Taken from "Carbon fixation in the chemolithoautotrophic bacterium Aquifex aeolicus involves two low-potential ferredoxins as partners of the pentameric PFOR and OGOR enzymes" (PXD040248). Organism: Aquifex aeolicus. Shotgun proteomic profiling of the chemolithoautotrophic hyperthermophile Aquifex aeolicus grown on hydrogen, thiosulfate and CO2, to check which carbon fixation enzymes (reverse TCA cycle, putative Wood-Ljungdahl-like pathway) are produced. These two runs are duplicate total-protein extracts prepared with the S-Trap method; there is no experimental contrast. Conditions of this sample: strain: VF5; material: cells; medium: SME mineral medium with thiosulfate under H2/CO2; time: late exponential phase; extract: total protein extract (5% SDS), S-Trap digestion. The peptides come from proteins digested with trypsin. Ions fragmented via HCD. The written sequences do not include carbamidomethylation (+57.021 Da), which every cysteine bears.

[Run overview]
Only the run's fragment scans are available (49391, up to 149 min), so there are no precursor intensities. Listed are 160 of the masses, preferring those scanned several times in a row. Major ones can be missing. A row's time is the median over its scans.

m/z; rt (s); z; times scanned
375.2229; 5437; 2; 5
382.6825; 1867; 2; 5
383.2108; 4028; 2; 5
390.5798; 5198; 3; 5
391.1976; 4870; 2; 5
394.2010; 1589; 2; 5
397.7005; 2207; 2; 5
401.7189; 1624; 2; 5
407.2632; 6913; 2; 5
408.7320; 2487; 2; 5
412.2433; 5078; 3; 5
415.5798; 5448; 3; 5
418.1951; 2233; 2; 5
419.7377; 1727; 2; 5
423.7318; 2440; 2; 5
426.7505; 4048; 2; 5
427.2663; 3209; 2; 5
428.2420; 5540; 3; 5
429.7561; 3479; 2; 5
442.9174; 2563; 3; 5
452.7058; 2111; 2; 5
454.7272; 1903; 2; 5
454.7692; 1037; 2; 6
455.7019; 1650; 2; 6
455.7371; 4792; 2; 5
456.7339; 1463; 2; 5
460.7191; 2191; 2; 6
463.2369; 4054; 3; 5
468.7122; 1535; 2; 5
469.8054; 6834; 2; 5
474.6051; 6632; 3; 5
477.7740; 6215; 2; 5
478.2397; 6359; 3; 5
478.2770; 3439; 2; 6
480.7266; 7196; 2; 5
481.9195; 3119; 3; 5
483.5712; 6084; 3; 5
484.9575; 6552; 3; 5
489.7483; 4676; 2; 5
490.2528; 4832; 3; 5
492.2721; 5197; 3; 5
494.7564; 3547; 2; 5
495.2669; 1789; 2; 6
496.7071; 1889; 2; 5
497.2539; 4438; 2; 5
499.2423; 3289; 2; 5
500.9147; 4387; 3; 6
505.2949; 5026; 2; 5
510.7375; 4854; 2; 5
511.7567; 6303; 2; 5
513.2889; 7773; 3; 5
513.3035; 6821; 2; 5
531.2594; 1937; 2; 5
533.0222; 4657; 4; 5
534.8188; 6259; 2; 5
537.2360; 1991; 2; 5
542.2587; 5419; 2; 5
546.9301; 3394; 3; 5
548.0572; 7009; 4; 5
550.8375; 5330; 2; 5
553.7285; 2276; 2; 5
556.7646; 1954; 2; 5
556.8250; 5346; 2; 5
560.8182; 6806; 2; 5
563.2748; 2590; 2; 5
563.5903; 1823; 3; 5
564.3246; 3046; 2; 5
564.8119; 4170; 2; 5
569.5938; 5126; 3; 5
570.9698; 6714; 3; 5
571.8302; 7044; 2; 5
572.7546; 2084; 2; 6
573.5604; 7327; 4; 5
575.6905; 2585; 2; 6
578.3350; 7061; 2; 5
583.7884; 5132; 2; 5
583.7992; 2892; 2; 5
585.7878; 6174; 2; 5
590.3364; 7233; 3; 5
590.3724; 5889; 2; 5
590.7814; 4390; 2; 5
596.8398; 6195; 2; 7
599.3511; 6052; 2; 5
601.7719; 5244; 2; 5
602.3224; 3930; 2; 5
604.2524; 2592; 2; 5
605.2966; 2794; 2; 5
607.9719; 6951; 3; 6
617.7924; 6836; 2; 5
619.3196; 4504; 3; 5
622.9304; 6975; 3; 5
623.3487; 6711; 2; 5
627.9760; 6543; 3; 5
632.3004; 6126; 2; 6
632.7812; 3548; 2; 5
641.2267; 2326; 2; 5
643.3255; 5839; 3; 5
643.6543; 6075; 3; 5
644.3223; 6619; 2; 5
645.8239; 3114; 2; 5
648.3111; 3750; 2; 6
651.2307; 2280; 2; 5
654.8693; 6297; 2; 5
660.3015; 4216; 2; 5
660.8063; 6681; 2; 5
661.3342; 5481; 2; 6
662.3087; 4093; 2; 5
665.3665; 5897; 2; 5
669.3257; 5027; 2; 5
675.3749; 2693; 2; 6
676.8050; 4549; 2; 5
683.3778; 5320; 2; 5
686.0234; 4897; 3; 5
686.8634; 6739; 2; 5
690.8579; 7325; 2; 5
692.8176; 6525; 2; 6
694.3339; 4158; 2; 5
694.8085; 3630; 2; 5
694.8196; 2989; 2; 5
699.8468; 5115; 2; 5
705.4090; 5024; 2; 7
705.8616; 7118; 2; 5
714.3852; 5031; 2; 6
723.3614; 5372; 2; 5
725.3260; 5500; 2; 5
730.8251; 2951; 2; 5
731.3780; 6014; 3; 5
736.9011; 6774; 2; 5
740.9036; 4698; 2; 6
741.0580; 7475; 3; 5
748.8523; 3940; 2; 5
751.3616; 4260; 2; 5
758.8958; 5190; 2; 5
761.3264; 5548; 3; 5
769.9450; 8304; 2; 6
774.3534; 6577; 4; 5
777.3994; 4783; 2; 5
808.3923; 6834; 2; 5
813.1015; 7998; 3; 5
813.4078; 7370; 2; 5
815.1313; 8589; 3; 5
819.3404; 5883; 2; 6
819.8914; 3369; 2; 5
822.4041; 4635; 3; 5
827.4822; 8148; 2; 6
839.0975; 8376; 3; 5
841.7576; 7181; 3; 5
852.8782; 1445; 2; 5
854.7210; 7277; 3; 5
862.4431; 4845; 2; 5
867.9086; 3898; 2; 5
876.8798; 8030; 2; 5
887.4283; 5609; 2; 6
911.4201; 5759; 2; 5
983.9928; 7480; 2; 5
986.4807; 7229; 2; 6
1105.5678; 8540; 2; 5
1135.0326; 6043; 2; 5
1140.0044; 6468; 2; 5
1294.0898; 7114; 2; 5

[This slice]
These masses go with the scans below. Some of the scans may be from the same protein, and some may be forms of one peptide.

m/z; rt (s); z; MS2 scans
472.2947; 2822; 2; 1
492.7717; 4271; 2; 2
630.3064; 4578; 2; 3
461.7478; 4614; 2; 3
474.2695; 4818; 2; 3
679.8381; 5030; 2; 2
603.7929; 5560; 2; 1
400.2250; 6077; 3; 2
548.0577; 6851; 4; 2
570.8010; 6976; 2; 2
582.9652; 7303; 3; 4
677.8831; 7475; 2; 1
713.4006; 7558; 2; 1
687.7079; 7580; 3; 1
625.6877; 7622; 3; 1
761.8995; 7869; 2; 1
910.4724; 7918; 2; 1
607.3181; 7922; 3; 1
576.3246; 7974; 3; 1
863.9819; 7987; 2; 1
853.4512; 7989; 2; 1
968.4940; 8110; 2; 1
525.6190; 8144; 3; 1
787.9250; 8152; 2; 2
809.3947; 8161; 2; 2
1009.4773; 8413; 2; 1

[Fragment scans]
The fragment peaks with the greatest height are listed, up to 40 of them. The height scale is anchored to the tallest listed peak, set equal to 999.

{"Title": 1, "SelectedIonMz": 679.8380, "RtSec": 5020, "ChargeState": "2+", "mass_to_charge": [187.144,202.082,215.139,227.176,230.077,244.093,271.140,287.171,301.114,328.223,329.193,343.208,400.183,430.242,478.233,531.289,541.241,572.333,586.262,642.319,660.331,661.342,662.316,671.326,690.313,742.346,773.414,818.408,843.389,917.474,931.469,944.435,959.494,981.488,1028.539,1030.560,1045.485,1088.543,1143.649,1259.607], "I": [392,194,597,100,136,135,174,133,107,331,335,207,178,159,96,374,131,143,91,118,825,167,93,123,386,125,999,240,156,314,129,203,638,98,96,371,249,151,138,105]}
Assignments:
773.41  y(7)
660.33  y(6)
959.49  y(8)
531.29  y(5)
329.19  y(3)
400.18  b(4)
271.14  b(3)
430.24  y(4)
1088.54  y(9)
244.09  internal-NE
671.33  p-NH3++
642.32  y(6)-H2O
301.11  internal-GNE
1259.61  y(11)
586.26  b(5)
Call: VGNEWIETTPGR - high
Probable second peptide in the scan: TLIIVKPDAMEK (2+, m/z 679.39): b(2) 215.14, b(3) 328.22, y(4) 478.23, y(6) 690.31, y(7) 818.41, y(8) 917.47, y(9) 1030.56, y(10) 1143.65

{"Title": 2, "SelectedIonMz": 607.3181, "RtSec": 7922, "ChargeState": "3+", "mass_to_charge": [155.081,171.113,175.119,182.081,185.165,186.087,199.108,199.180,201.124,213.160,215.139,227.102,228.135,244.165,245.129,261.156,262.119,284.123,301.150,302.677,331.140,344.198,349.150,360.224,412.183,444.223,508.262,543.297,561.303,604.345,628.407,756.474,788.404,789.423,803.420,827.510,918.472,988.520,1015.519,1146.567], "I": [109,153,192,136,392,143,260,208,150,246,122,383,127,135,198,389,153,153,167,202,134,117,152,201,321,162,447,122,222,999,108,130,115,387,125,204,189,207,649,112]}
Assignments:
604.35  y(5)
1015.52  y(9)
508.26  y(9)++
185.17  a(2)
261.16  y(2)
789.42  y(7)
227.10  internal-PE
412.18  internal-PEGQ
199.11  internal-PE-CO
213.16  b(2)
561.30  b(5)
302.68  y(5)++
360.22  b(3)
245.13  internal-PF
918.47  y(8)
262.12  internal-FN
284.12  internal-PEG
349.15  internal-FNS
201.12  internal-SI
186.09  internal-GQ
331.14  internal-FNS-H2O
543.30  b(5)-H2O
344.20  internal-PFV
788.40  b(7)-NH3
1146.57  y(10)
Call: VLFNSIMPEGQPFVNK - high

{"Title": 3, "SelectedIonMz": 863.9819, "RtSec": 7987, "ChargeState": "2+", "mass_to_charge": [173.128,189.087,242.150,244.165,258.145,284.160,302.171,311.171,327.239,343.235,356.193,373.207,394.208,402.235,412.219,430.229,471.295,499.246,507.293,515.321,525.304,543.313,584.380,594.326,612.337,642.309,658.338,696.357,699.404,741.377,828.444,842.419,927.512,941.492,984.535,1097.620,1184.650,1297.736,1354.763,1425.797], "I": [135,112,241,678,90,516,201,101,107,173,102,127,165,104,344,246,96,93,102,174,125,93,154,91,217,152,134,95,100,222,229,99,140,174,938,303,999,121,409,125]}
Assignments:
1184.65  y(11)
984.54  y(9)
244.17  y(2)
284.16  b(3)-H2O
1354.76  y(13)
412.22  b(5)-H2O
1097.62  y(10)
430.23  b(5)
242.15  internal-LQ
828.44  y(7)
612.34  b(7)-H2O
302.17  b(3)
515.32  a(6)
343.24  y(3)
584.38  y(5)
927.51  y(8)
373.21  b(4)
1425.80  y(14)
525.30  b(6)-H2O
1297.74  y(12)
189.09  b(2)
402.24  a(5)
699.40  y(6)
471.30  y(4)
543.31  b(6)
258.15  internal-GIS
Call: STLAGISIGVEDLQVPK - high

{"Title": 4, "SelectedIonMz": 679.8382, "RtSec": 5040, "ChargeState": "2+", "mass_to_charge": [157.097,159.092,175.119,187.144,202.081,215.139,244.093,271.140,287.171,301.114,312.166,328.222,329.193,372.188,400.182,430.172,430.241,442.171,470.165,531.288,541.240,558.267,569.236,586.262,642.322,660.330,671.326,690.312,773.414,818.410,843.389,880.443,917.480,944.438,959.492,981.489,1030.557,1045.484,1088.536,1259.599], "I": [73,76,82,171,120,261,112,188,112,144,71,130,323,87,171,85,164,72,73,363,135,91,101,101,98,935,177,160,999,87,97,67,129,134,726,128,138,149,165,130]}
The same precursor as scan 1 and at about the same time. Recurring here: scan 1's y(3), y(4), y(5), y(6), y(7), y(8), y(9) and y(11).
Assignments:
773.41  y(7)
660.33  y(6)
959.49  y(8)
531.29  y(5)
329.19  y(3)
271.14  b(3)
671.33  p-NH3++
400.18  b(4)
1088.54  y(9)
430.24  y(4)
301.11  internal-GNE
1259.60  y(11)
244.09  internal-NE
569.24  b(5)-NH3
586.26  b(5)
642.32  y(6)-H2O
558.27  a(5)
372.19  a(4)
430.17  internal-NEW
175.12  y(1)
159.09  immonium W
157.10  b(2)
312.17  y(3)-NH3
Call: VGNEWIETTPGR - high
Probable second peptide in the scan: TLIIVKPDAMEK (2+, m/z 679.39): b(2) 215.14, b(3) 328.22, y(6) 690.31, y(7) 818.41, y(8) 917.48, y(9) 1030.56

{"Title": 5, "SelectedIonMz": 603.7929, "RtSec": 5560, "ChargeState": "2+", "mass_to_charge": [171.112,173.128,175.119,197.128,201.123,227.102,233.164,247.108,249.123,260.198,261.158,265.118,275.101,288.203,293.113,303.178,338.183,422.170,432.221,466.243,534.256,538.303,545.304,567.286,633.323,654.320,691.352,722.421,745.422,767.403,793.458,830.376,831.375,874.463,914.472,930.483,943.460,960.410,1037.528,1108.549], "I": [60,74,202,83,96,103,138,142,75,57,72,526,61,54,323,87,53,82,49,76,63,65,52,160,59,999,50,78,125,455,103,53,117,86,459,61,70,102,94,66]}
Assignments:
654.32  y(6)
265.12  a(2)
914.47  y(8)
767.40  y(7)
293.11  b(2)
175.12  y(1)
567.29  y(5)
233.16  internal-FI-CO
201.12  internal-IS
303.18  y(3)
422.17  b(3)-H2O
466.24  y(4)
173.13  internal-IS-CO
261.16  internal-FI
275.10  b(2)-H2O
Call: EYFISTYGAR - high

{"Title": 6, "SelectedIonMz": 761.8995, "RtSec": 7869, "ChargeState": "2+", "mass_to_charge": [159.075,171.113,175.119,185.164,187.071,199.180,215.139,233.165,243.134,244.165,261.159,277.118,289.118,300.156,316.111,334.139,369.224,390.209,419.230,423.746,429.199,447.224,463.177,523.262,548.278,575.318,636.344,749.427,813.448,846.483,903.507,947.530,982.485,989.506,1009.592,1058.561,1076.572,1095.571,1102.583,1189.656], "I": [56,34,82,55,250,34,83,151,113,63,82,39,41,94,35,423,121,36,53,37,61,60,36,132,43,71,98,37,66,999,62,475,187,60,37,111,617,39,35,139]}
Assignments:
846.48  y(7)
1076.57  y(9)
947.53  y(8)
334.14  b(3)
187.07  b(2)
233.17  internal-FI-CO
1189.66  y(10)
523.26  y(4)
243.13  internal-IE
1058.56  y(9)-H2O
636.34  y(5)
215.14  internal-IE-CO
175.12  y(1)
261.16  internal-FI
447.22  b(4)
159.08  a(2)
419.23  a(4)
277.12  internal-EF
423.75  y(7)++
749.43  y(6)
Call: GEFIETPIISNFR - high

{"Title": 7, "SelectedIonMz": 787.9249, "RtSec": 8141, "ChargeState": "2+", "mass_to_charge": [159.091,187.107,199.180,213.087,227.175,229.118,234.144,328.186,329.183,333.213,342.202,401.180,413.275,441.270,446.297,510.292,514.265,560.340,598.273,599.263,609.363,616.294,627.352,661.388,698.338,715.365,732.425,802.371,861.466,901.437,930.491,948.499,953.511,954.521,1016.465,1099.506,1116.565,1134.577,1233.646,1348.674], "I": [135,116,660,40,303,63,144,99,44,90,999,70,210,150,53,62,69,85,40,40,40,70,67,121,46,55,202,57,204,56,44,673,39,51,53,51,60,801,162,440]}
Assignments:
342.20  b(3)
1134.58  y(10)
948.50  y(9)
199.18  a(2)
1348.67  y(12)
227.18  b(2)
413.28  a(4)
861.47  y(8)
732.43  y(7)
1233.65  y(11)
441.27  b(4)
234.14  y(2)
159.09  immonium W
661.39  y(6)
187.11  internal-VS
328.19  internal-IDV
333.21  y(3)
560.34  y(5)
401.18  internal-DVW
514.27  internal-IDVW
627.35  b(5)
229.12  internal-ID
1116.57  y(10)-H2O
446.30  y(4)
329.18  internal-TNL
930.49  y(9)-H2O
Call: IIDVWSEATNLVSK - high

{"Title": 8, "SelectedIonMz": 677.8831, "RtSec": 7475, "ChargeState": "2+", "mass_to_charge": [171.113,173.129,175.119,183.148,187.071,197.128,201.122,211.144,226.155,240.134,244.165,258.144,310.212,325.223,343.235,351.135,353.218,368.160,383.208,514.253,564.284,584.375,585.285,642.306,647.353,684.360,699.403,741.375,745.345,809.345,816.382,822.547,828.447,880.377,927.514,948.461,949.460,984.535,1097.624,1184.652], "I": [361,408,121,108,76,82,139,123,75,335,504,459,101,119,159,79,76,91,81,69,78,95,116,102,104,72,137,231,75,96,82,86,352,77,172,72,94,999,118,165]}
Compared with scan 3, this peptide measures about 372.20 Da lighter. The peaks in common include that scan's y(3), y(5), y(6), y(7), y(8), y(9), y(10) and y(11). Moved by the same mass: scan 3's b(6) to 171.11 (b(2) here).
Assignments:
984.54  y(9)
244.17  y(2)
258.14  b(3)
173.13  internal-IS-CO
171.11  b(2)
828.45  y(7)
240.13  b(3)-H2O
927.51  y(8)
1184.65  y(11)
343.24  y(3)
201.12  internal-IS
699.40  y(6)
325.22  y(3)-H2O
1097.62  y(10)
584.38  y(5)
197.13  internal-VP
353.22  b(4)-H2O
226.16  y(2)-H2O
Call: GISIGVEDLQVPK - high

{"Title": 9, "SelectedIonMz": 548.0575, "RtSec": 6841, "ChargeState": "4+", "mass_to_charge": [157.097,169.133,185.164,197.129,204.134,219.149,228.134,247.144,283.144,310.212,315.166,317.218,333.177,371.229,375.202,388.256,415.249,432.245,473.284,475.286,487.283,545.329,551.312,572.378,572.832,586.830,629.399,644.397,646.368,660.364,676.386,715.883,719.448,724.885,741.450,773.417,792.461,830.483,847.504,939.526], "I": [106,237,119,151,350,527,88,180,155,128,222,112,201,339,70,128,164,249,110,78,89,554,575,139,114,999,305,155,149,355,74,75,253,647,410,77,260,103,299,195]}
Assignments:
586.83  b(11)++
724.89  b(13)++
551.31  b(10)++
545.33  y(5)
741.45  y(7)
660.36  b(12)++
204.13  y(2)
371.23  y(7)++
432.25  y(4)
169.13  internal-PV-CO
315.17  y(3)-H2O
333.18  y(3)
644.40  y(6)
197.13  internal-PV
310.21  internal-PVL
487.28  b(9)++
773.42  b(14)++
715.88  b(13)-H2O++
676.39  b(6)
Call: APTLHRPSIQAFEPVLVEGK - high
Probable second peptide in the scan: FVQFAIAAVK (2+, m/z 547.32): b(2) 247.14, y(3) 317.22, b(3) 375.20, y(4) 388.26, y(6) 572.38, y(7) 719.45, y(8) 847.50

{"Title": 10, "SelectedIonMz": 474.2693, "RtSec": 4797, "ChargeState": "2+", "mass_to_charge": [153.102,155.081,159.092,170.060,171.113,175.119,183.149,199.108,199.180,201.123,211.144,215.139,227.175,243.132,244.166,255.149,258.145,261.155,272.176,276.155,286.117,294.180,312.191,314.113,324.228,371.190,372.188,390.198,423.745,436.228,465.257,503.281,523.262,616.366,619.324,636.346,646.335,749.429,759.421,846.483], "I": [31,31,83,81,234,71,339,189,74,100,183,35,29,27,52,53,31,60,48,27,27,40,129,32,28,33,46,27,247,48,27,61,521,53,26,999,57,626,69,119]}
Against scan 6, this peptide measures about 575.26 Da lighter. Shared peaks include that scan's y(1), y(4), y(5), y(6), y(7) and y(7)++.
Assignments:
636.35  y(5)
749.43  y(6)
523.26  y(4)
183.15  internal-PI-CO
423.75  y(7)++
171.11  a(2)
199.11  b(2)
211.14  internal-PI
312.19  b(3)
846.48  y(7)
201.12  internal-IS
199.18  internal-II-CO
175.12  y(1)
436.23  y(3)
294.18  b(3)-H2O
227.18  internal-II
324.23  internal-PII
619.32  y(5)-NH3
Call: TPIISNFR - high

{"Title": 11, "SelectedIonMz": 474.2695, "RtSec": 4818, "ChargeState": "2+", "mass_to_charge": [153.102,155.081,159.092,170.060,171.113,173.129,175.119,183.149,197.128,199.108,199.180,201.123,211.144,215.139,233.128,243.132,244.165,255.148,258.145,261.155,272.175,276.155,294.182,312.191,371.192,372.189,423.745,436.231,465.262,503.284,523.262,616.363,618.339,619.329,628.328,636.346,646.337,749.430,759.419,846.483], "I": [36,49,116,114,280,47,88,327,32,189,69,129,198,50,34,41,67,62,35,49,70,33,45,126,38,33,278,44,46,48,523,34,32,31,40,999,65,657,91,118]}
Same precursor as scan 10 and at about the same time. Shared peaks include scan 10's b(3), y(1), y(3), y(4), y(5), y(6), y(7) and y(7)++.
Assignments:
636.35  y(5)
749.43  y(6)
523.26  y(4)
183.15  internal-PI-CO
171.11  a(2)
423.75  y(7)++
211.14  internal-PI
199.11  b(2)
201.12  internal-IS
312.19  b(3)
846.48  y(7)
175.12  y(1)
173.13  internal-IS-CO
465.26  p-H2O++
294.18  b(3)-H2O
436.23  y(3)
618.34  y(5)-H2O
Call: TPIISNFR - high

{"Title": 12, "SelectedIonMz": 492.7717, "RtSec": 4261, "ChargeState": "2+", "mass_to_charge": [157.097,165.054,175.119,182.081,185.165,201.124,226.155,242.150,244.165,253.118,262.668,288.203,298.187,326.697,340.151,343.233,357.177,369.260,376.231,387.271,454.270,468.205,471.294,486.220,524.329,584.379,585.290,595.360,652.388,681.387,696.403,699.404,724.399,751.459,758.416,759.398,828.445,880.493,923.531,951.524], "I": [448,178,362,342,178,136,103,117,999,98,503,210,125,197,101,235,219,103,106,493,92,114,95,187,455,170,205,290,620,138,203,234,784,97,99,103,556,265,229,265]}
Relative to scan 8, the neutral mass is about 370.22 Da lighter. The peaks in common include that scan's y(2), y(3), y(5), y(6) and y(7).
Assignments:
244.17  y(2)
828.45  y(7)
157.10  b(2)
343.23  y(3)
699.40  y(6)
357.18  internal-DLQ
486.22  internal-EDLQ
584.38  y(5)
681.39  y(6)-H2O
226.16  y(2)-H2O
471.29  y(4)
454.27  y(4)-NH3
Call: GVEDLQVPK - high

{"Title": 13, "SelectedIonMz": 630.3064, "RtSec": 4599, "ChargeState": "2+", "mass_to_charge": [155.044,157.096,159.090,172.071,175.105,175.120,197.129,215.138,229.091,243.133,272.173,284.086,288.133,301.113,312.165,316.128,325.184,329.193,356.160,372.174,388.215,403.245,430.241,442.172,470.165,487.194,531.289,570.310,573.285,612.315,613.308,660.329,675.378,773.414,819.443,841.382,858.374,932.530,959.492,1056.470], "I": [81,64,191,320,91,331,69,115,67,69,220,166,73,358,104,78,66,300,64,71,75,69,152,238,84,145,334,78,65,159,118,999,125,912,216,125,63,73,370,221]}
Relative to scan 1, the neutral mass is about 99.06 Da lighter. Recurring here: that scan's y(3), y(4), y(5), y(6), y(7) and y(8). Moved by the same mass: scan 1's b(3) to 172.07 (b(2) here), b(4) to 301.11 (b(3) here), b(5) to 487.19 (b(4) here).
Assignments:
660.33  y(6)
773.41  y(7)
959.49  y(8)
301.11  b(3)
531.29  y(5)
175.12  y(1)
172.07  b(2)
329.19  y(3)
159.09  immonium W
284.09  b(3)-NH3
430.24  y(4)
487.19  b(4)
215.14  internal-IE-CO
312.17  y(3)-NH3
470.17  b(4)-NH3
155.04  b(2)-NH3
316.13  internal-EW
288.13  internal-EW-CO
243.13  internal-IE
Call: GNEWIETTPGR - high

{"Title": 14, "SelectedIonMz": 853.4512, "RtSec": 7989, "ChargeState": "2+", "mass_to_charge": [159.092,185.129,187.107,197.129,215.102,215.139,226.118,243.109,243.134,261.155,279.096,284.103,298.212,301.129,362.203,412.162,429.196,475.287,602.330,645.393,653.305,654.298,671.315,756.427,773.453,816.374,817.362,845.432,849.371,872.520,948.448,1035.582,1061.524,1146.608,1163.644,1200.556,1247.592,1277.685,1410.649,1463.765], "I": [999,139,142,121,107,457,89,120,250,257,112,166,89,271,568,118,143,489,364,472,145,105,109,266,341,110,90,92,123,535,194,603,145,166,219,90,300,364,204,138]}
Assignments:
159.09  immonium W
1035.58  y(9)
362.20  y(3)
872.52  y(8)
475.29  y(4)
645.39  y(6)
215.14  a(2)
1277.69  y(11)
773.45  y(7)
301.13  internal-WN
756.43  y(7)-NH3
261.16  y(2)
243.13  b(2)
1163.64  y(10)
1146.61  y(10)-NH3
653.31  b(5)-H2O
1463.77  y(12)
243.11  internal-NQ
816.37  b(6)-H2O
671.32  b(5)
Call: EIWNQYVQGIITNK - high

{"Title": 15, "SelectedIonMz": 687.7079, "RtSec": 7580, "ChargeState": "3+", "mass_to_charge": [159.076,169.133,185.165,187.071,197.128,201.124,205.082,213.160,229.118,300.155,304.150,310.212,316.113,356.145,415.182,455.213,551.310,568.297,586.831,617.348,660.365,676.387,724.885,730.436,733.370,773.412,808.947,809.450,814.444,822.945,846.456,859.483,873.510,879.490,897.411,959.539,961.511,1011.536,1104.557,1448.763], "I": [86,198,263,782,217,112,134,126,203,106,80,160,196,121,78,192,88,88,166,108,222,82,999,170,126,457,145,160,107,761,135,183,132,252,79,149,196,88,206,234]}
Relative to scan 9, the neutral mass is about 128.10 Da lighter. The peaks in common include scan 9's b(6), b(10)++, b(11)++, b(12)++, b(13)++ and b(14)++. Shifted by that mass: scan 9's y(3) to 205.08 (y(2) here), y(4) to 304.15 (y(3) here).
Assignments:
724.89  b(13)++
187.07  y(2)-H2O
822.95  b(15)++
773.41  b(14)++
185.17  internal-VL-CO
879.49  b(16)++
1448.76  b(13)
660.37  b(12)++
197.13  internal-PV
229.12  internal-VE
169.13  internal-PV-CO
586.83  b(11)++
310.21  internal-PVL
205.08  y(2)
213.16  internal-VL
201.12  internal-SI
551.31  b(10)++
676.39  b(6)
304.15  y(3)
Call: APTLHRPSIQAFEPVLVEG - high

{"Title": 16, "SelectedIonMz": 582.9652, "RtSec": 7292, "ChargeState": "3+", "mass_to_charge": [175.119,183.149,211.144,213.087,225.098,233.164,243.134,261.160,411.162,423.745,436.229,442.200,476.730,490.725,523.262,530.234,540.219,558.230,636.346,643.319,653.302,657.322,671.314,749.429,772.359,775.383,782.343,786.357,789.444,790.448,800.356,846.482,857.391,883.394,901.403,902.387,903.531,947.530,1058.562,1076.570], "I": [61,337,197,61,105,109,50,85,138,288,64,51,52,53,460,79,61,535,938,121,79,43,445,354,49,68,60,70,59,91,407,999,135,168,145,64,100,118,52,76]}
Against scan 6, this peptide measures about 224.09 Da heavier. Shared peaks include that scan's y(1), y(4), y(5), y(6), y(7), y(7)++, y(8) and y(9). Moved by the same mass: that scan's b(2) to 411.16 (b(4) here), b(3) to 558.23 (b(5) here), b(4) to 671.31 (b(6) here).
Assignments:
846.48  y(7)
636.35  y(5)
558.23  b(5)
523.26  y(4)
671.31  b(6)
800.36  b(7)
749.43  y(6)
183.15  internal-PI-CO
423.75  y(7)++
211.14  internal-PI
883.39  b(8)-H2O
901.40  b(8)
411.16  b(4)
643.32  a(6)
947.53  y(8)
233.16  internal-FI-CO
225.10  b(2)
261.16  internal-FI
653.30  b(6)-H2O
530.23  a(5)
1076.57  y(9)
436.23  y(3)
175.12  y(1)
540.22  b(5)-H2O
782.34  b(7)-H2O
490.73  b(9)-H2O++
1058.56  y(9)-H2O
442.20  b(8)-H2O++
243.13  internal-IE
772.36  a(7)
Call: HSGEFIETPIISNFR - high

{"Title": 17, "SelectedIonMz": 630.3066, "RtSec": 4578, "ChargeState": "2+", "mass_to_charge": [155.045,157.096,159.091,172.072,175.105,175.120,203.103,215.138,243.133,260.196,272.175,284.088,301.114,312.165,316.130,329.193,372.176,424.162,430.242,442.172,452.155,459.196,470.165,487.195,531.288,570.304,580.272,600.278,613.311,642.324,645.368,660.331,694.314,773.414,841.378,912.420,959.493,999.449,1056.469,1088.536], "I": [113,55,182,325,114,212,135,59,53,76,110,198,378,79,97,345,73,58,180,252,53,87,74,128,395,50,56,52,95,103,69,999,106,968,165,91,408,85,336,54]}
The same precursor as scan 13 and at about the same time. The peaks in common include that scan's b(4), y(1), y(3), y(4), y(5), y(6), y(7) and y(8).
Assignments:
660.33  y(6)
773.41  y(7)
959.49  y(8)
531.29  y(5)
301.11  b(3)
329.19  y(3)
172.07  b(2)
175.12  y(1)
284.09  b(3)-NH3
159.09  immonium W
430.24  y(4)
203.10  internal-TT
487.20  b(4)
155.05  b(2)-NH3
642.32  y(6)-H2O
316.13  internal-EW
459.20  a(4)
312.17  y(3)-NH3
470.17  b(4)-NH3
215.14  internal-IE-CO
1088.54  y(9)
243.13  internal-IE
600.28  b(5)
Call: GNEWIETTPGR - high

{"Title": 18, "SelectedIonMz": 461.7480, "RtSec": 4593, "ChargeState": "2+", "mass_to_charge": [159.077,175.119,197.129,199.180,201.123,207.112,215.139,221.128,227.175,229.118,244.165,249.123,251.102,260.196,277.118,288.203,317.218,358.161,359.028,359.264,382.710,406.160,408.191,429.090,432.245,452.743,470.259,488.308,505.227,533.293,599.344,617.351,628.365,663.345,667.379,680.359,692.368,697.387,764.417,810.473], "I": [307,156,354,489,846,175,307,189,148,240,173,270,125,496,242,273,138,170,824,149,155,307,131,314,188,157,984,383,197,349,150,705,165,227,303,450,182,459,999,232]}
Assignments:
764.42  y(6)
617.35  y(5)
260.20  y(2)
488.31  y(4)
406.16  internal-FEE
159.08  b(2)
505.23  internal-FEEV
358.16  internal-EEV
452.74  p-H2O++
382.71  y(6)++
599.34  y(5)-H2O
359.26  y(3)
Call: GTFEEVLK - high

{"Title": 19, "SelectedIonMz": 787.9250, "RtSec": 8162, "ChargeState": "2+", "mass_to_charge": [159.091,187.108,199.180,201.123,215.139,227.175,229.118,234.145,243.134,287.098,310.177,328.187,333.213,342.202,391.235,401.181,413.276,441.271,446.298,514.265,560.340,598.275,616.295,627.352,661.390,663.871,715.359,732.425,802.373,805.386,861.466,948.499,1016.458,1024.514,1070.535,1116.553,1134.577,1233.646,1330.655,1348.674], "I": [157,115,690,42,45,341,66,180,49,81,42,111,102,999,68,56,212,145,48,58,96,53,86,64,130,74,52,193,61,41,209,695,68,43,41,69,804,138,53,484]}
The same precursor as scan 7 and at about the same time. Recurring here: scan 7's y(5), y(6), y(7), y(8), y(9), y(10), y(11) and y(12).
Assignments:
342.20  b(3)
1134.58  y(10)
948.50  y(9)
199.18  a(2)
1348.67  y(12)
227.18  b(2)
413.28  a(4)
861.47  y(8)
732.43  y(7)
234.15  y(2)
159.09  immonium W
441.27  b(4)
1233.65  y(11)
661.39  y(6)
187.11  internal-VS
328.19  internal-IDV
333.21  y(3)
560.34  y(5)
229.12  internal-ID
627.35  b(5)
514.27  internal-IDVW
401.18  internal-DVW
1330.66  y(12)-H2O
446.30  y(4)
201.12  internal-ID-CO
Call: IIDVWSEATNLVSK - high

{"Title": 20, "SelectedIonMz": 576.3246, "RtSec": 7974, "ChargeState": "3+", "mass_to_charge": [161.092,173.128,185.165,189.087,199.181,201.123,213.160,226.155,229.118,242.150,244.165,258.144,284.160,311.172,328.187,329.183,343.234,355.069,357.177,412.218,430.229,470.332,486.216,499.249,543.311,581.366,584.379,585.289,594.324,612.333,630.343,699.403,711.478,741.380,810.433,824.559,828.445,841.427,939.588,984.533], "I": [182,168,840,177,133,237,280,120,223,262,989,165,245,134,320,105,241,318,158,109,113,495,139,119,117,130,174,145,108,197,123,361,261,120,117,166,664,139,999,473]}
The same neutral mass as scan 3, in a different charge state and at about the same time. Shared peaks include scan 3's b(5), b(6), y(2), y(3), y(5), y(6), y(7) and y(9).
Assignments:
244.17  y(2)
828.45  y(7)
984.53  y(9)
699.40  y(6)
242.15  internal-LQ
284.16  b(3)-H2O
343.23  y(3)
201.12  internal-IS
229.12  internal-VE
612.33  b(7)-H2O
161.09  a(2)
189.09  b(2)
584.38  y(5)
173.13  internal-IS-CO
258.14  internal-GIS
357.18  internal-DLQ
486.22  internal-EDLQ
630.34  b(7)
226.16  y(2)-H2O
543.31  b(6)
810.43  y(7)-H2O
430.23  b(5)
412.22  b(5)-H2O
329.18  internal-AGIS
Call: STLAGISIGVEDLQVPK - high
Probable second peptide in the scan: VIDLLQPIIK (2+, m/z 576.37): b(2) 213.16, b(3) 328.19, y(4) 470.33, y(6) 711.48, y(7) 824.56, y(8) 939.59

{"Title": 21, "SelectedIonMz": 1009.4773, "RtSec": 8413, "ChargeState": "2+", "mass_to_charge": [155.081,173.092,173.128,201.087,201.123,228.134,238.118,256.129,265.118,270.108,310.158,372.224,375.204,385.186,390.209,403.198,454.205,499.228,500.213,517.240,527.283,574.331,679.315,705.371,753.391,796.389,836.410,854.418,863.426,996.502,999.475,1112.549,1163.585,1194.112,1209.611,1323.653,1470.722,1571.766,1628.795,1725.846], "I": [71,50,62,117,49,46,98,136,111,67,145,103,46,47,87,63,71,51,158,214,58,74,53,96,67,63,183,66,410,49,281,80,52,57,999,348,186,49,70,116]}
Assignments:
1209.61  y(11)
863.43  y(16)++
1323.65  y(12)
999.48  y(9)
517.24  internal-PGTFN
1470.72  y(13)
836.41  y(8)
256.13  internal-PGT
1725.85  y(16)
265.12  a(2)
238.12  internal-PGT-H2O
705.37  y(7)
390.21  y(4)
1112.55  y(10)
574.33  y(6)
155.08  internal-PG
1628.80  y(15)
854.42  y(16)-H2O++
403.20  internal-PGTF
173.13  internal-IS-CO
1571.77  y(14)
201.12  internal-IS
Call: EYPGTFNPIYMMAISGAR - high

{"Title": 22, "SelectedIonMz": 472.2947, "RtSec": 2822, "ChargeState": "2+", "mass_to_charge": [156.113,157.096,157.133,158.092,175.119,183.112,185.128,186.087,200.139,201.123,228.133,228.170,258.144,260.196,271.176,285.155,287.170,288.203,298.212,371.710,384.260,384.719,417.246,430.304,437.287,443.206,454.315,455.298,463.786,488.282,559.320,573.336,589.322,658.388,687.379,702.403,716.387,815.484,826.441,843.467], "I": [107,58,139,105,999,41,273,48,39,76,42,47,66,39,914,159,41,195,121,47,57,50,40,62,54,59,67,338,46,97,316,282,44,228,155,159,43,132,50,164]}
Assignments:
702.40  y(6)
815.48  y(7)
463.79  p-NH3++
589.32  y(5)
260.20  y(2)
Call: KIIEEALK - fairly high

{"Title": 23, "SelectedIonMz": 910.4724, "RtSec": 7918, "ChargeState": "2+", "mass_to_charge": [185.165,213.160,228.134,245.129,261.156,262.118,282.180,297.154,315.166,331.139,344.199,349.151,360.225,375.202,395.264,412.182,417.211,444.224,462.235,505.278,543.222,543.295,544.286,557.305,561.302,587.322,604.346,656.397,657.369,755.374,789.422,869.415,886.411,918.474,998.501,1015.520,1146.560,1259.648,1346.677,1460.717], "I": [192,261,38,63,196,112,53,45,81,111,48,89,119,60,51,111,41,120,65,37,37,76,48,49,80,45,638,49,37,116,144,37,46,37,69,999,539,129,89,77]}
The same neutral mass as scan 2, in a different charge state and at about the same time. The peaks in common include that scan's b(3), b(5), y(2), y(5), y(7), y(8), y(9) and y(10).
Assignments:
1015.52  y(9)
604.35  y(5)
1146.56  y(10)
213.16  b(2)
261.16  y(2)
185.17  a(2)
789.42  y(7)
1259.65  y(11)
360.23  b(3)
262.12  internal-FN
412.18  internal-PEGQ
331.14  internal-FNS-H2O
1346.68  y(12)
349.15  internal-FNS
315.17  internal-NSI
561.30  b(5)
1460.72  b(13)
543.30  b(5)-H2O
998.50  y(9)-NH3
462.24  internal-LFNS
245.13  internal-IM
375.20  internal-LFN
344.20  internal-PFV
587.32  y(5)-NH3
297.15  internal-NSI-H2O
918.47  y(8)
Call: VLFNSIMPEGQPFVNK - high

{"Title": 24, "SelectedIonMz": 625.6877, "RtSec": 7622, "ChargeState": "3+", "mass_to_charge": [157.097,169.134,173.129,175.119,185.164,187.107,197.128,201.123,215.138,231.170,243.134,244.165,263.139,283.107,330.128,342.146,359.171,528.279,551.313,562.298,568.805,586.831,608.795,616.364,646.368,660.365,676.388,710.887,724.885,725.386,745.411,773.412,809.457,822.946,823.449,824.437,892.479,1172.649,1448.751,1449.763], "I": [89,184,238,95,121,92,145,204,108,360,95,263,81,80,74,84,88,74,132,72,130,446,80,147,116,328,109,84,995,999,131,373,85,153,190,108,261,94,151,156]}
Compared with scan 15, the neutral mass is about 186.06 Da lighter. Recurring here: that scan's b(6), b(10)++, b(11)++, b(12)++, b(13), b(13)++, b(14)++ and b(15)++.
Assignments:
725.39  b(13)++ isotope
724.89  b(13)++
586.83  b(11)++
773.41  b(14)++
231.17  y(2)
660.37  b(12)++
173.13  internal-SI-CO
201.12  internal-SI
823.45  b(15)++ isotope
169.13  internal-PV-CO
1449.76  b(13) isotope
822.95  b(15)++
1448.75  b(13)
197.13  internal-PV
551.31  b(10)++
676.39  b(6)
215.14  internal-TL
1172.65  b(11)
Call: APTLHRPSIQAFEPVLV - fairly high

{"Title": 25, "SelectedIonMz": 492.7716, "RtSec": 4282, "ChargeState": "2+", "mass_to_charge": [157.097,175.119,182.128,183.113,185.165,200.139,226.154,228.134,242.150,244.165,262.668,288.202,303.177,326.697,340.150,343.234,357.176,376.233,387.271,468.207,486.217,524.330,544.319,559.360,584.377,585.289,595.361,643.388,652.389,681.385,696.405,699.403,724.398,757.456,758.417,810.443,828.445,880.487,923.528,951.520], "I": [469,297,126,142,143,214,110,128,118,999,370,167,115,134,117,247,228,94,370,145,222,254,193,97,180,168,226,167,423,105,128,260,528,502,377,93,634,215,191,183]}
Same precursor as scan 12 and at about the same time. Recurring here: scan 12's b(2), y(2), y(3), y(5), y(6) and y(7).
Assignments:
244.17  y(2)
828.45  y(7)
157.10  b(2)
699.40  y(6)
343.23  y(3)
357.18  internal-DLQ
486.22  internal-EDLQ
584.38  y(5)
226.15  y(2)-H2O
810.44  y(7)-H2O
Call: GVEDLQVPK - high

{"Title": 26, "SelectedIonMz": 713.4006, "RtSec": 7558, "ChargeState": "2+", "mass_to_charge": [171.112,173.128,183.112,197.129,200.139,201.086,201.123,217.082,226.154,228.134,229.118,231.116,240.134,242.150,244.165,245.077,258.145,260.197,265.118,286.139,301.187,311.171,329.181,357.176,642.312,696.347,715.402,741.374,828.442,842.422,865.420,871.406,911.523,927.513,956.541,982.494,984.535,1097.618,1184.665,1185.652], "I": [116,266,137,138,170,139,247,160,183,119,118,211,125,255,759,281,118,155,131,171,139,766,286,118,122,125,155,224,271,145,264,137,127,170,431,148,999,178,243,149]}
Relative to scan 8, the neutral mass is about 71.04 Da heavier. Recurring here: scan 8's y(2), y(7), y(8), y(9) and y(10). Shifted by that mass: scan 8's b(2) to 242.15 (b(3) here), b(3) to 329.18 (b(4) here).
Assignments:
984.54  y(9)
311.17  b(4)-H2O
244.17  y(2)
329.18  b(4)
245.08  internal-ED
828.44  y(7)
173.13  internal-IS-CO
242.15  b(3)
201.12  internal-IS
226.15  y(2)-H2O
1097.62  y(10)
286.14  internal-GVE
200.14  internal-QV-CO
927.51  y(8)
217.08  internal-ED-CO
842.42  b(9)
301.19  a(4)
197.13  internal-VP
183.11  internal-IS-H2O
240.13  internal-GIS-H2O
228.13  internal-QV
229.12  internal-VE
258.15  internal-GIS
357.18  internal-DLQ
171.11  internal-GI
Call: AGISIGVEDLQVPK - high

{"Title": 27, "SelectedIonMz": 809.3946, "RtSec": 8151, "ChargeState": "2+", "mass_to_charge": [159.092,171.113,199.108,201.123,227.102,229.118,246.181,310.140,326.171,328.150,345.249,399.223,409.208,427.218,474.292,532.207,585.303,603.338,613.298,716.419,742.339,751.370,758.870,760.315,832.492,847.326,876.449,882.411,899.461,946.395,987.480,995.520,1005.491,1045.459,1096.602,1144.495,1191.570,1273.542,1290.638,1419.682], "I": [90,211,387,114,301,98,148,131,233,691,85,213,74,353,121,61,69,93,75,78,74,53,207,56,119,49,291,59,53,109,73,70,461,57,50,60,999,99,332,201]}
Assignments:
1191.57  y(9)
328.15  b(3)
1005.49  y(8)
199.11  b(2)
427.22  b(4)
1290.64  y(10)
227.10  internal-PE
876.45  y(7)
326.17  internal-PEV
399.22  a(4)
171.11  a(2)
758.87  y(12)++
1419.68  y(11)
246.18  y(2)
310.14  b(3)-H2O
474.29  y(4)
201.12  internal-EV-CO
1273.54  b(10)
229.12  internal-EV
603.34  y(5)
159.09  immonium W
345.25  y(3)
716.42  y(6)
613.30  b(5)
742.34  b(6)
409.21  b(4)-H2O
987.48  y(8)-H2O
585.30  a(5)
532.21  internal-ECLE
1144.50  b(9)
Call: TPEVWECLEEVVK - high

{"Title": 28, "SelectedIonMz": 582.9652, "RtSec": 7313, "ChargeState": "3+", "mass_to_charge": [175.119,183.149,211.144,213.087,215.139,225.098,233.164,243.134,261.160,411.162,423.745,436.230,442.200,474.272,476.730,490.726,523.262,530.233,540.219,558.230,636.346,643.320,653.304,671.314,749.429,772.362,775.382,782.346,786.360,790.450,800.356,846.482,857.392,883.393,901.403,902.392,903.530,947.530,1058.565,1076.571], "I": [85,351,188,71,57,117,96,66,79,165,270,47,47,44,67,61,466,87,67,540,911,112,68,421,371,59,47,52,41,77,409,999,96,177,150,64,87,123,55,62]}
Same precursor as scan 16 and at about the same time. Recurring here: scan 16's y(3), y(4), y(5), y(6), y(7), y(7)++, y(8) and y(9).
Assignments:
846.48  y(7)
636.35  y(5)
558.23  b(5)
523.26  y(4)
671.31  b(6)
800.36  b(7)
749.43  y(6)
183.15  internal-PI-CO
423.75  y(7)++
211.14  internal-PI
883.39  b(8)-H2O
411.16  b(4)
901.40  b(8)
947.53  y(8)
225.10  b(2)
643.32  a(6)
233.16  internal-FI-CO
530.23  a(5)
175.12  y(1)
261.16  internal-FI
653.30  b(6)-H2O
540.22  b(5)-H2O
243.13  internal-IE
1076.57  y(9)
490.73  b(9)-H2O++
772.36  a(7)
215.14  internal-IE-CO
1058.57  y(9)-H2O
782.35  b(7)-H2O
436.23  y(3)
442.20  b(8)-H2O++
474.27  y(8)++
Call: HSGEFIETPIISNFR - high

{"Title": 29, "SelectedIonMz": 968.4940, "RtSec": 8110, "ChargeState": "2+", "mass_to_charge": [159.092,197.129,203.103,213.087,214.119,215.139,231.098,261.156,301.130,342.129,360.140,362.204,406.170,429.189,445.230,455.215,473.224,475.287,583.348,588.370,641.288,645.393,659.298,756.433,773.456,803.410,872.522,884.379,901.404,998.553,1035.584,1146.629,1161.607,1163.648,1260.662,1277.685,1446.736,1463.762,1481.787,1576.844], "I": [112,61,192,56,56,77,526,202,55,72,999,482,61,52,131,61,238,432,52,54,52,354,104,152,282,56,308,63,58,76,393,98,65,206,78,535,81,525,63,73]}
Relative to scan 14, this peptide measures about 230.09 Da heavier. The peaks in common include that scan's y(4), y(6), y(7), y(8), y(9), y(10), y(11) and y(12). Shifted by that mass: that scan's b(2) to 473.22 (b(4) here), b(5) to 901.40 (b(7) here).
Assignments:
360.14  b(3)
1277.69  y(11)
231.10  b(2)
1463.76  y(12)
362.20  y(3)
475.29  y(4)
1035.58  y(9)
645.39  y(6)
872.52  y(8)
773.46  y(7)
473.22  b(4)
1163.65  y(10)
261.16  y(2)
203.10  a(2)
445.23  a(4)
159.09  immonium W
659.30  b(5)
1446.74  y(12)-NH3
1260.66  y(11)-NH3
215.14  internal-IT
1576.84  y(13)
342.13  b(3)-H2O
884.38  b(7)-NH3
406.17  internal-NQY
197.13  internal-IT-H2O
455.22  b(4)-H2O
901.40  b(7)
213.09  b(2)-H2O
301.13  internal-WN
588.37  y(5)
429.19  internal-WNQ
641.29  b(5)-H2O
Call: TEEIWNQYVQGIITNK - high

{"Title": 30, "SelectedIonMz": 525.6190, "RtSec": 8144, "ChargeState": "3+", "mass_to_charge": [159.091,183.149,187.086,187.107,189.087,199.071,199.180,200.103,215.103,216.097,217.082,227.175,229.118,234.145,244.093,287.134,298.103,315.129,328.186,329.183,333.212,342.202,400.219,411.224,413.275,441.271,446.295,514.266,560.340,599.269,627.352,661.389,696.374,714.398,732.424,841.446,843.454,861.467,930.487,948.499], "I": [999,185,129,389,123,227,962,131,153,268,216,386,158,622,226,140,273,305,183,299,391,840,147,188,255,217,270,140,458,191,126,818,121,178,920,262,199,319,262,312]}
Same neutral mass as scan 7, at another charge and at about the same time. Shared peaks include that scan's y(2), y(3), y(4), y(5), y(6), y(7), y(8) and y(9).
Assignments:
159.09  immonium W
199.18  a(2)
732.42  y(7)
342.20  b(3)
661.39  y(6)
234.15  y(2)
560.34  y(5)
333.21  y(3)
187.11  internal-VS
227.18  b(2)
861.47  y(8)
948.50  y(9)
329.18  internal-TNL
446.30  y(4)
216.10  internal-TN
930.49  y(9)-H2O
413.28  a(4)
199.07  internal-SE-H2O
441.27  b(4)
217.08  internal-SE
843.45  y(8)-H2O
328.19  internal-IDV
229.12  internal-ID
215.10  internal-DV
400.22  internal-ATNL
287.13  internal-ATN
514.27  internal-IDVW
627.35  b(5)
189.09  internal-SE-CO
696.37  b(6)-H2O
Call: IIDVWSEATNLVSK - high

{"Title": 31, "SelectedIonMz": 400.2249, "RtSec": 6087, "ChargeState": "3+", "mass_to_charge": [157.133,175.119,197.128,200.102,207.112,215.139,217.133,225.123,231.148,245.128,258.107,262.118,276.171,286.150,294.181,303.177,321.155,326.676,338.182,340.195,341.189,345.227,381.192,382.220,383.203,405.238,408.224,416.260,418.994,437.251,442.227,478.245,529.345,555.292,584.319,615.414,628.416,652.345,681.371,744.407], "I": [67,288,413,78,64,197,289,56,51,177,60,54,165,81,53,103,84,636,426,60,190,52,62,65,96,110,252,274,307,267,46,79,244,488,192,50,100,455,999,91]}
Assignments:
681.37  y(5)
338.18  y(2)
175.12  y(1)
437.25  y(3)
215.14  a(2)
584.32  y(4)
341.19  y(5)++
405.24  y(6)++
744.41  b(6)-H2O
321.16  y(2)-NH3
225.12  b(2)-H2O
Call: ELFKPFVYR - high

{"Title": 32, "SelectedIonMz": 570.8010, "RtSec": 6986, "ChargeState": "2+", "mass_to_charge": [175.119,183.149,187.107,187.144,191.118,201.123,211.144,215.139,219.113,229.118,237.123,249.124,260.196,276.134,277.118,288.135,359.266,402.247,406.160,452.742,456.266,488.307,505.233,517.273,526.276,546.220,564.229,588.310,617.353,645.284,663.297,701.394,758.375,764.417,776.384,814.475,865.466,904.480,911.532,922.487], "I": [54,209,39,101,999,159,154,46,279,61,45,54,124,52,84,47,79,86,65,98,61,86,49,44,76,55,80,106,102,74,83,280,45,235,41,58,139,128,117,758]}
Relative to scan 18, this peptide measures about 218.11 Da heavier. Shared peaks include that scan's y(2), y(3), y(4), y(5) and y(6).
Assignments:
191.12  a(2)
922.49  y(8)
219.11  b(2)
764.42  y(6)
201.12  internal-EV-CO
865.47  y(7)
904.48  y(8)-H2O
260.20  y(2)
617.35  y(5)
452.74  y(8)-H2O++
488.31  y(4)
277.12  internal-FE
359.27  y(3)
526.28  y(9)-H2O++
406.16  internal-FEE
229.12  internal-EV
249.12  internal-TF
276.13  b(3)
505.23  internal-FEEV
Call: AFGTFEEVLK - high

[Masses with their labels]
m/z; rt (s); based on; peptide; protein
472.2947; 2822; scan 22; KIIEEALK; rpoC
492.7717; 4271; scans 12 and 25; GVEDLQVPK; rpoC
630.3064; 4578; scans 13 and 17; GNEWIETTPGR; rpoC
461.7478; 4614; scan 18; GTFEEVLK; rpoC
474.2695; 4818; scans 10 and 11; TPIISNFR; rpoC
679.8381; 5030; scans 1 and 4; VGNEWIETTPGR; rpoC
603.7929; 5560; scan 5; EYFISTYGAR; rpoC
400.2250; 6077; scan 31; ELFKPFVYR; rpoC
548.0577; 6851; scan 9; APTLHRPSIQAFEPVLVEGK; rpoC
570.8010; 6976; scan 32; AFGTFEEVLK; rpoC
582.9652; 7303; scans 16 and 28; HSGEFIETPIISNFR; rpoC
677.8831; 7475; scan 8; GISIGVEDLQVPK; rpoC
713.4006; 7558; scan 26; AGISIGVEDLQVPK; rpoC
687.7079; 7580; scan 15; APTLHRPSIQAFEPVLVEG; rpoC
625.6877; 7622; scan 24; APTLHRPSIQAFEPVLV; rpoC
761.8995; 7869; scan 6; GEFIETPIISNFR; rpoC
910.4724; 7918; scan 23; VLFNSIMPEGQPFVNK; rpoC
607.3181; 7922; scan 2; VLFNSIMPEGQPFVNK; rpoC
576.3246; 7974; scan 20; STLAGISIGVEDLQVPK; rpoC
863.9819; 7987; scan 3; STLAGISIGVEDLQVPK; rpoC
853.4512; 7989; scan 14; EIWNQYVQGIITNK; rpoC
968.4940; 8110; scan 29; TEEIWNQYVQGIITNK; rpoC
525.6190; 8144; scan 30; IIDVWSEATNLVSK; rpoC
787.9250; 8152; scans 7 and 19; IIDVWSEATNLVSK; rpoC
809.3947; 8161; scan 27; TPEVWECLEEVVK; rpoC
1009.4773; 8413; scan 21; EYPGTFNPIYMMAISGAR; rpoC

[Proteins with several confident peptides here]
- Scans 1, 2, 3, 4, 5, 6, 7, 8, 9, 10, 11, 12, 13, 14, 15, 16, 17, 18, 19, 20, 21, 22, 23, 24, 25, 26, 27, 28, 29, 30, 31 and 32: 23 peptides of DNA-directed RNA polymerase subunit beta' (rpoC, O67763). These scans cover residues 505-513, 535-547, 556-575, 657-666, 683-710, 748-764, 768-775, 777-792, 798-811, 828-845, 864-878 and 885-894 of its 1574 residues.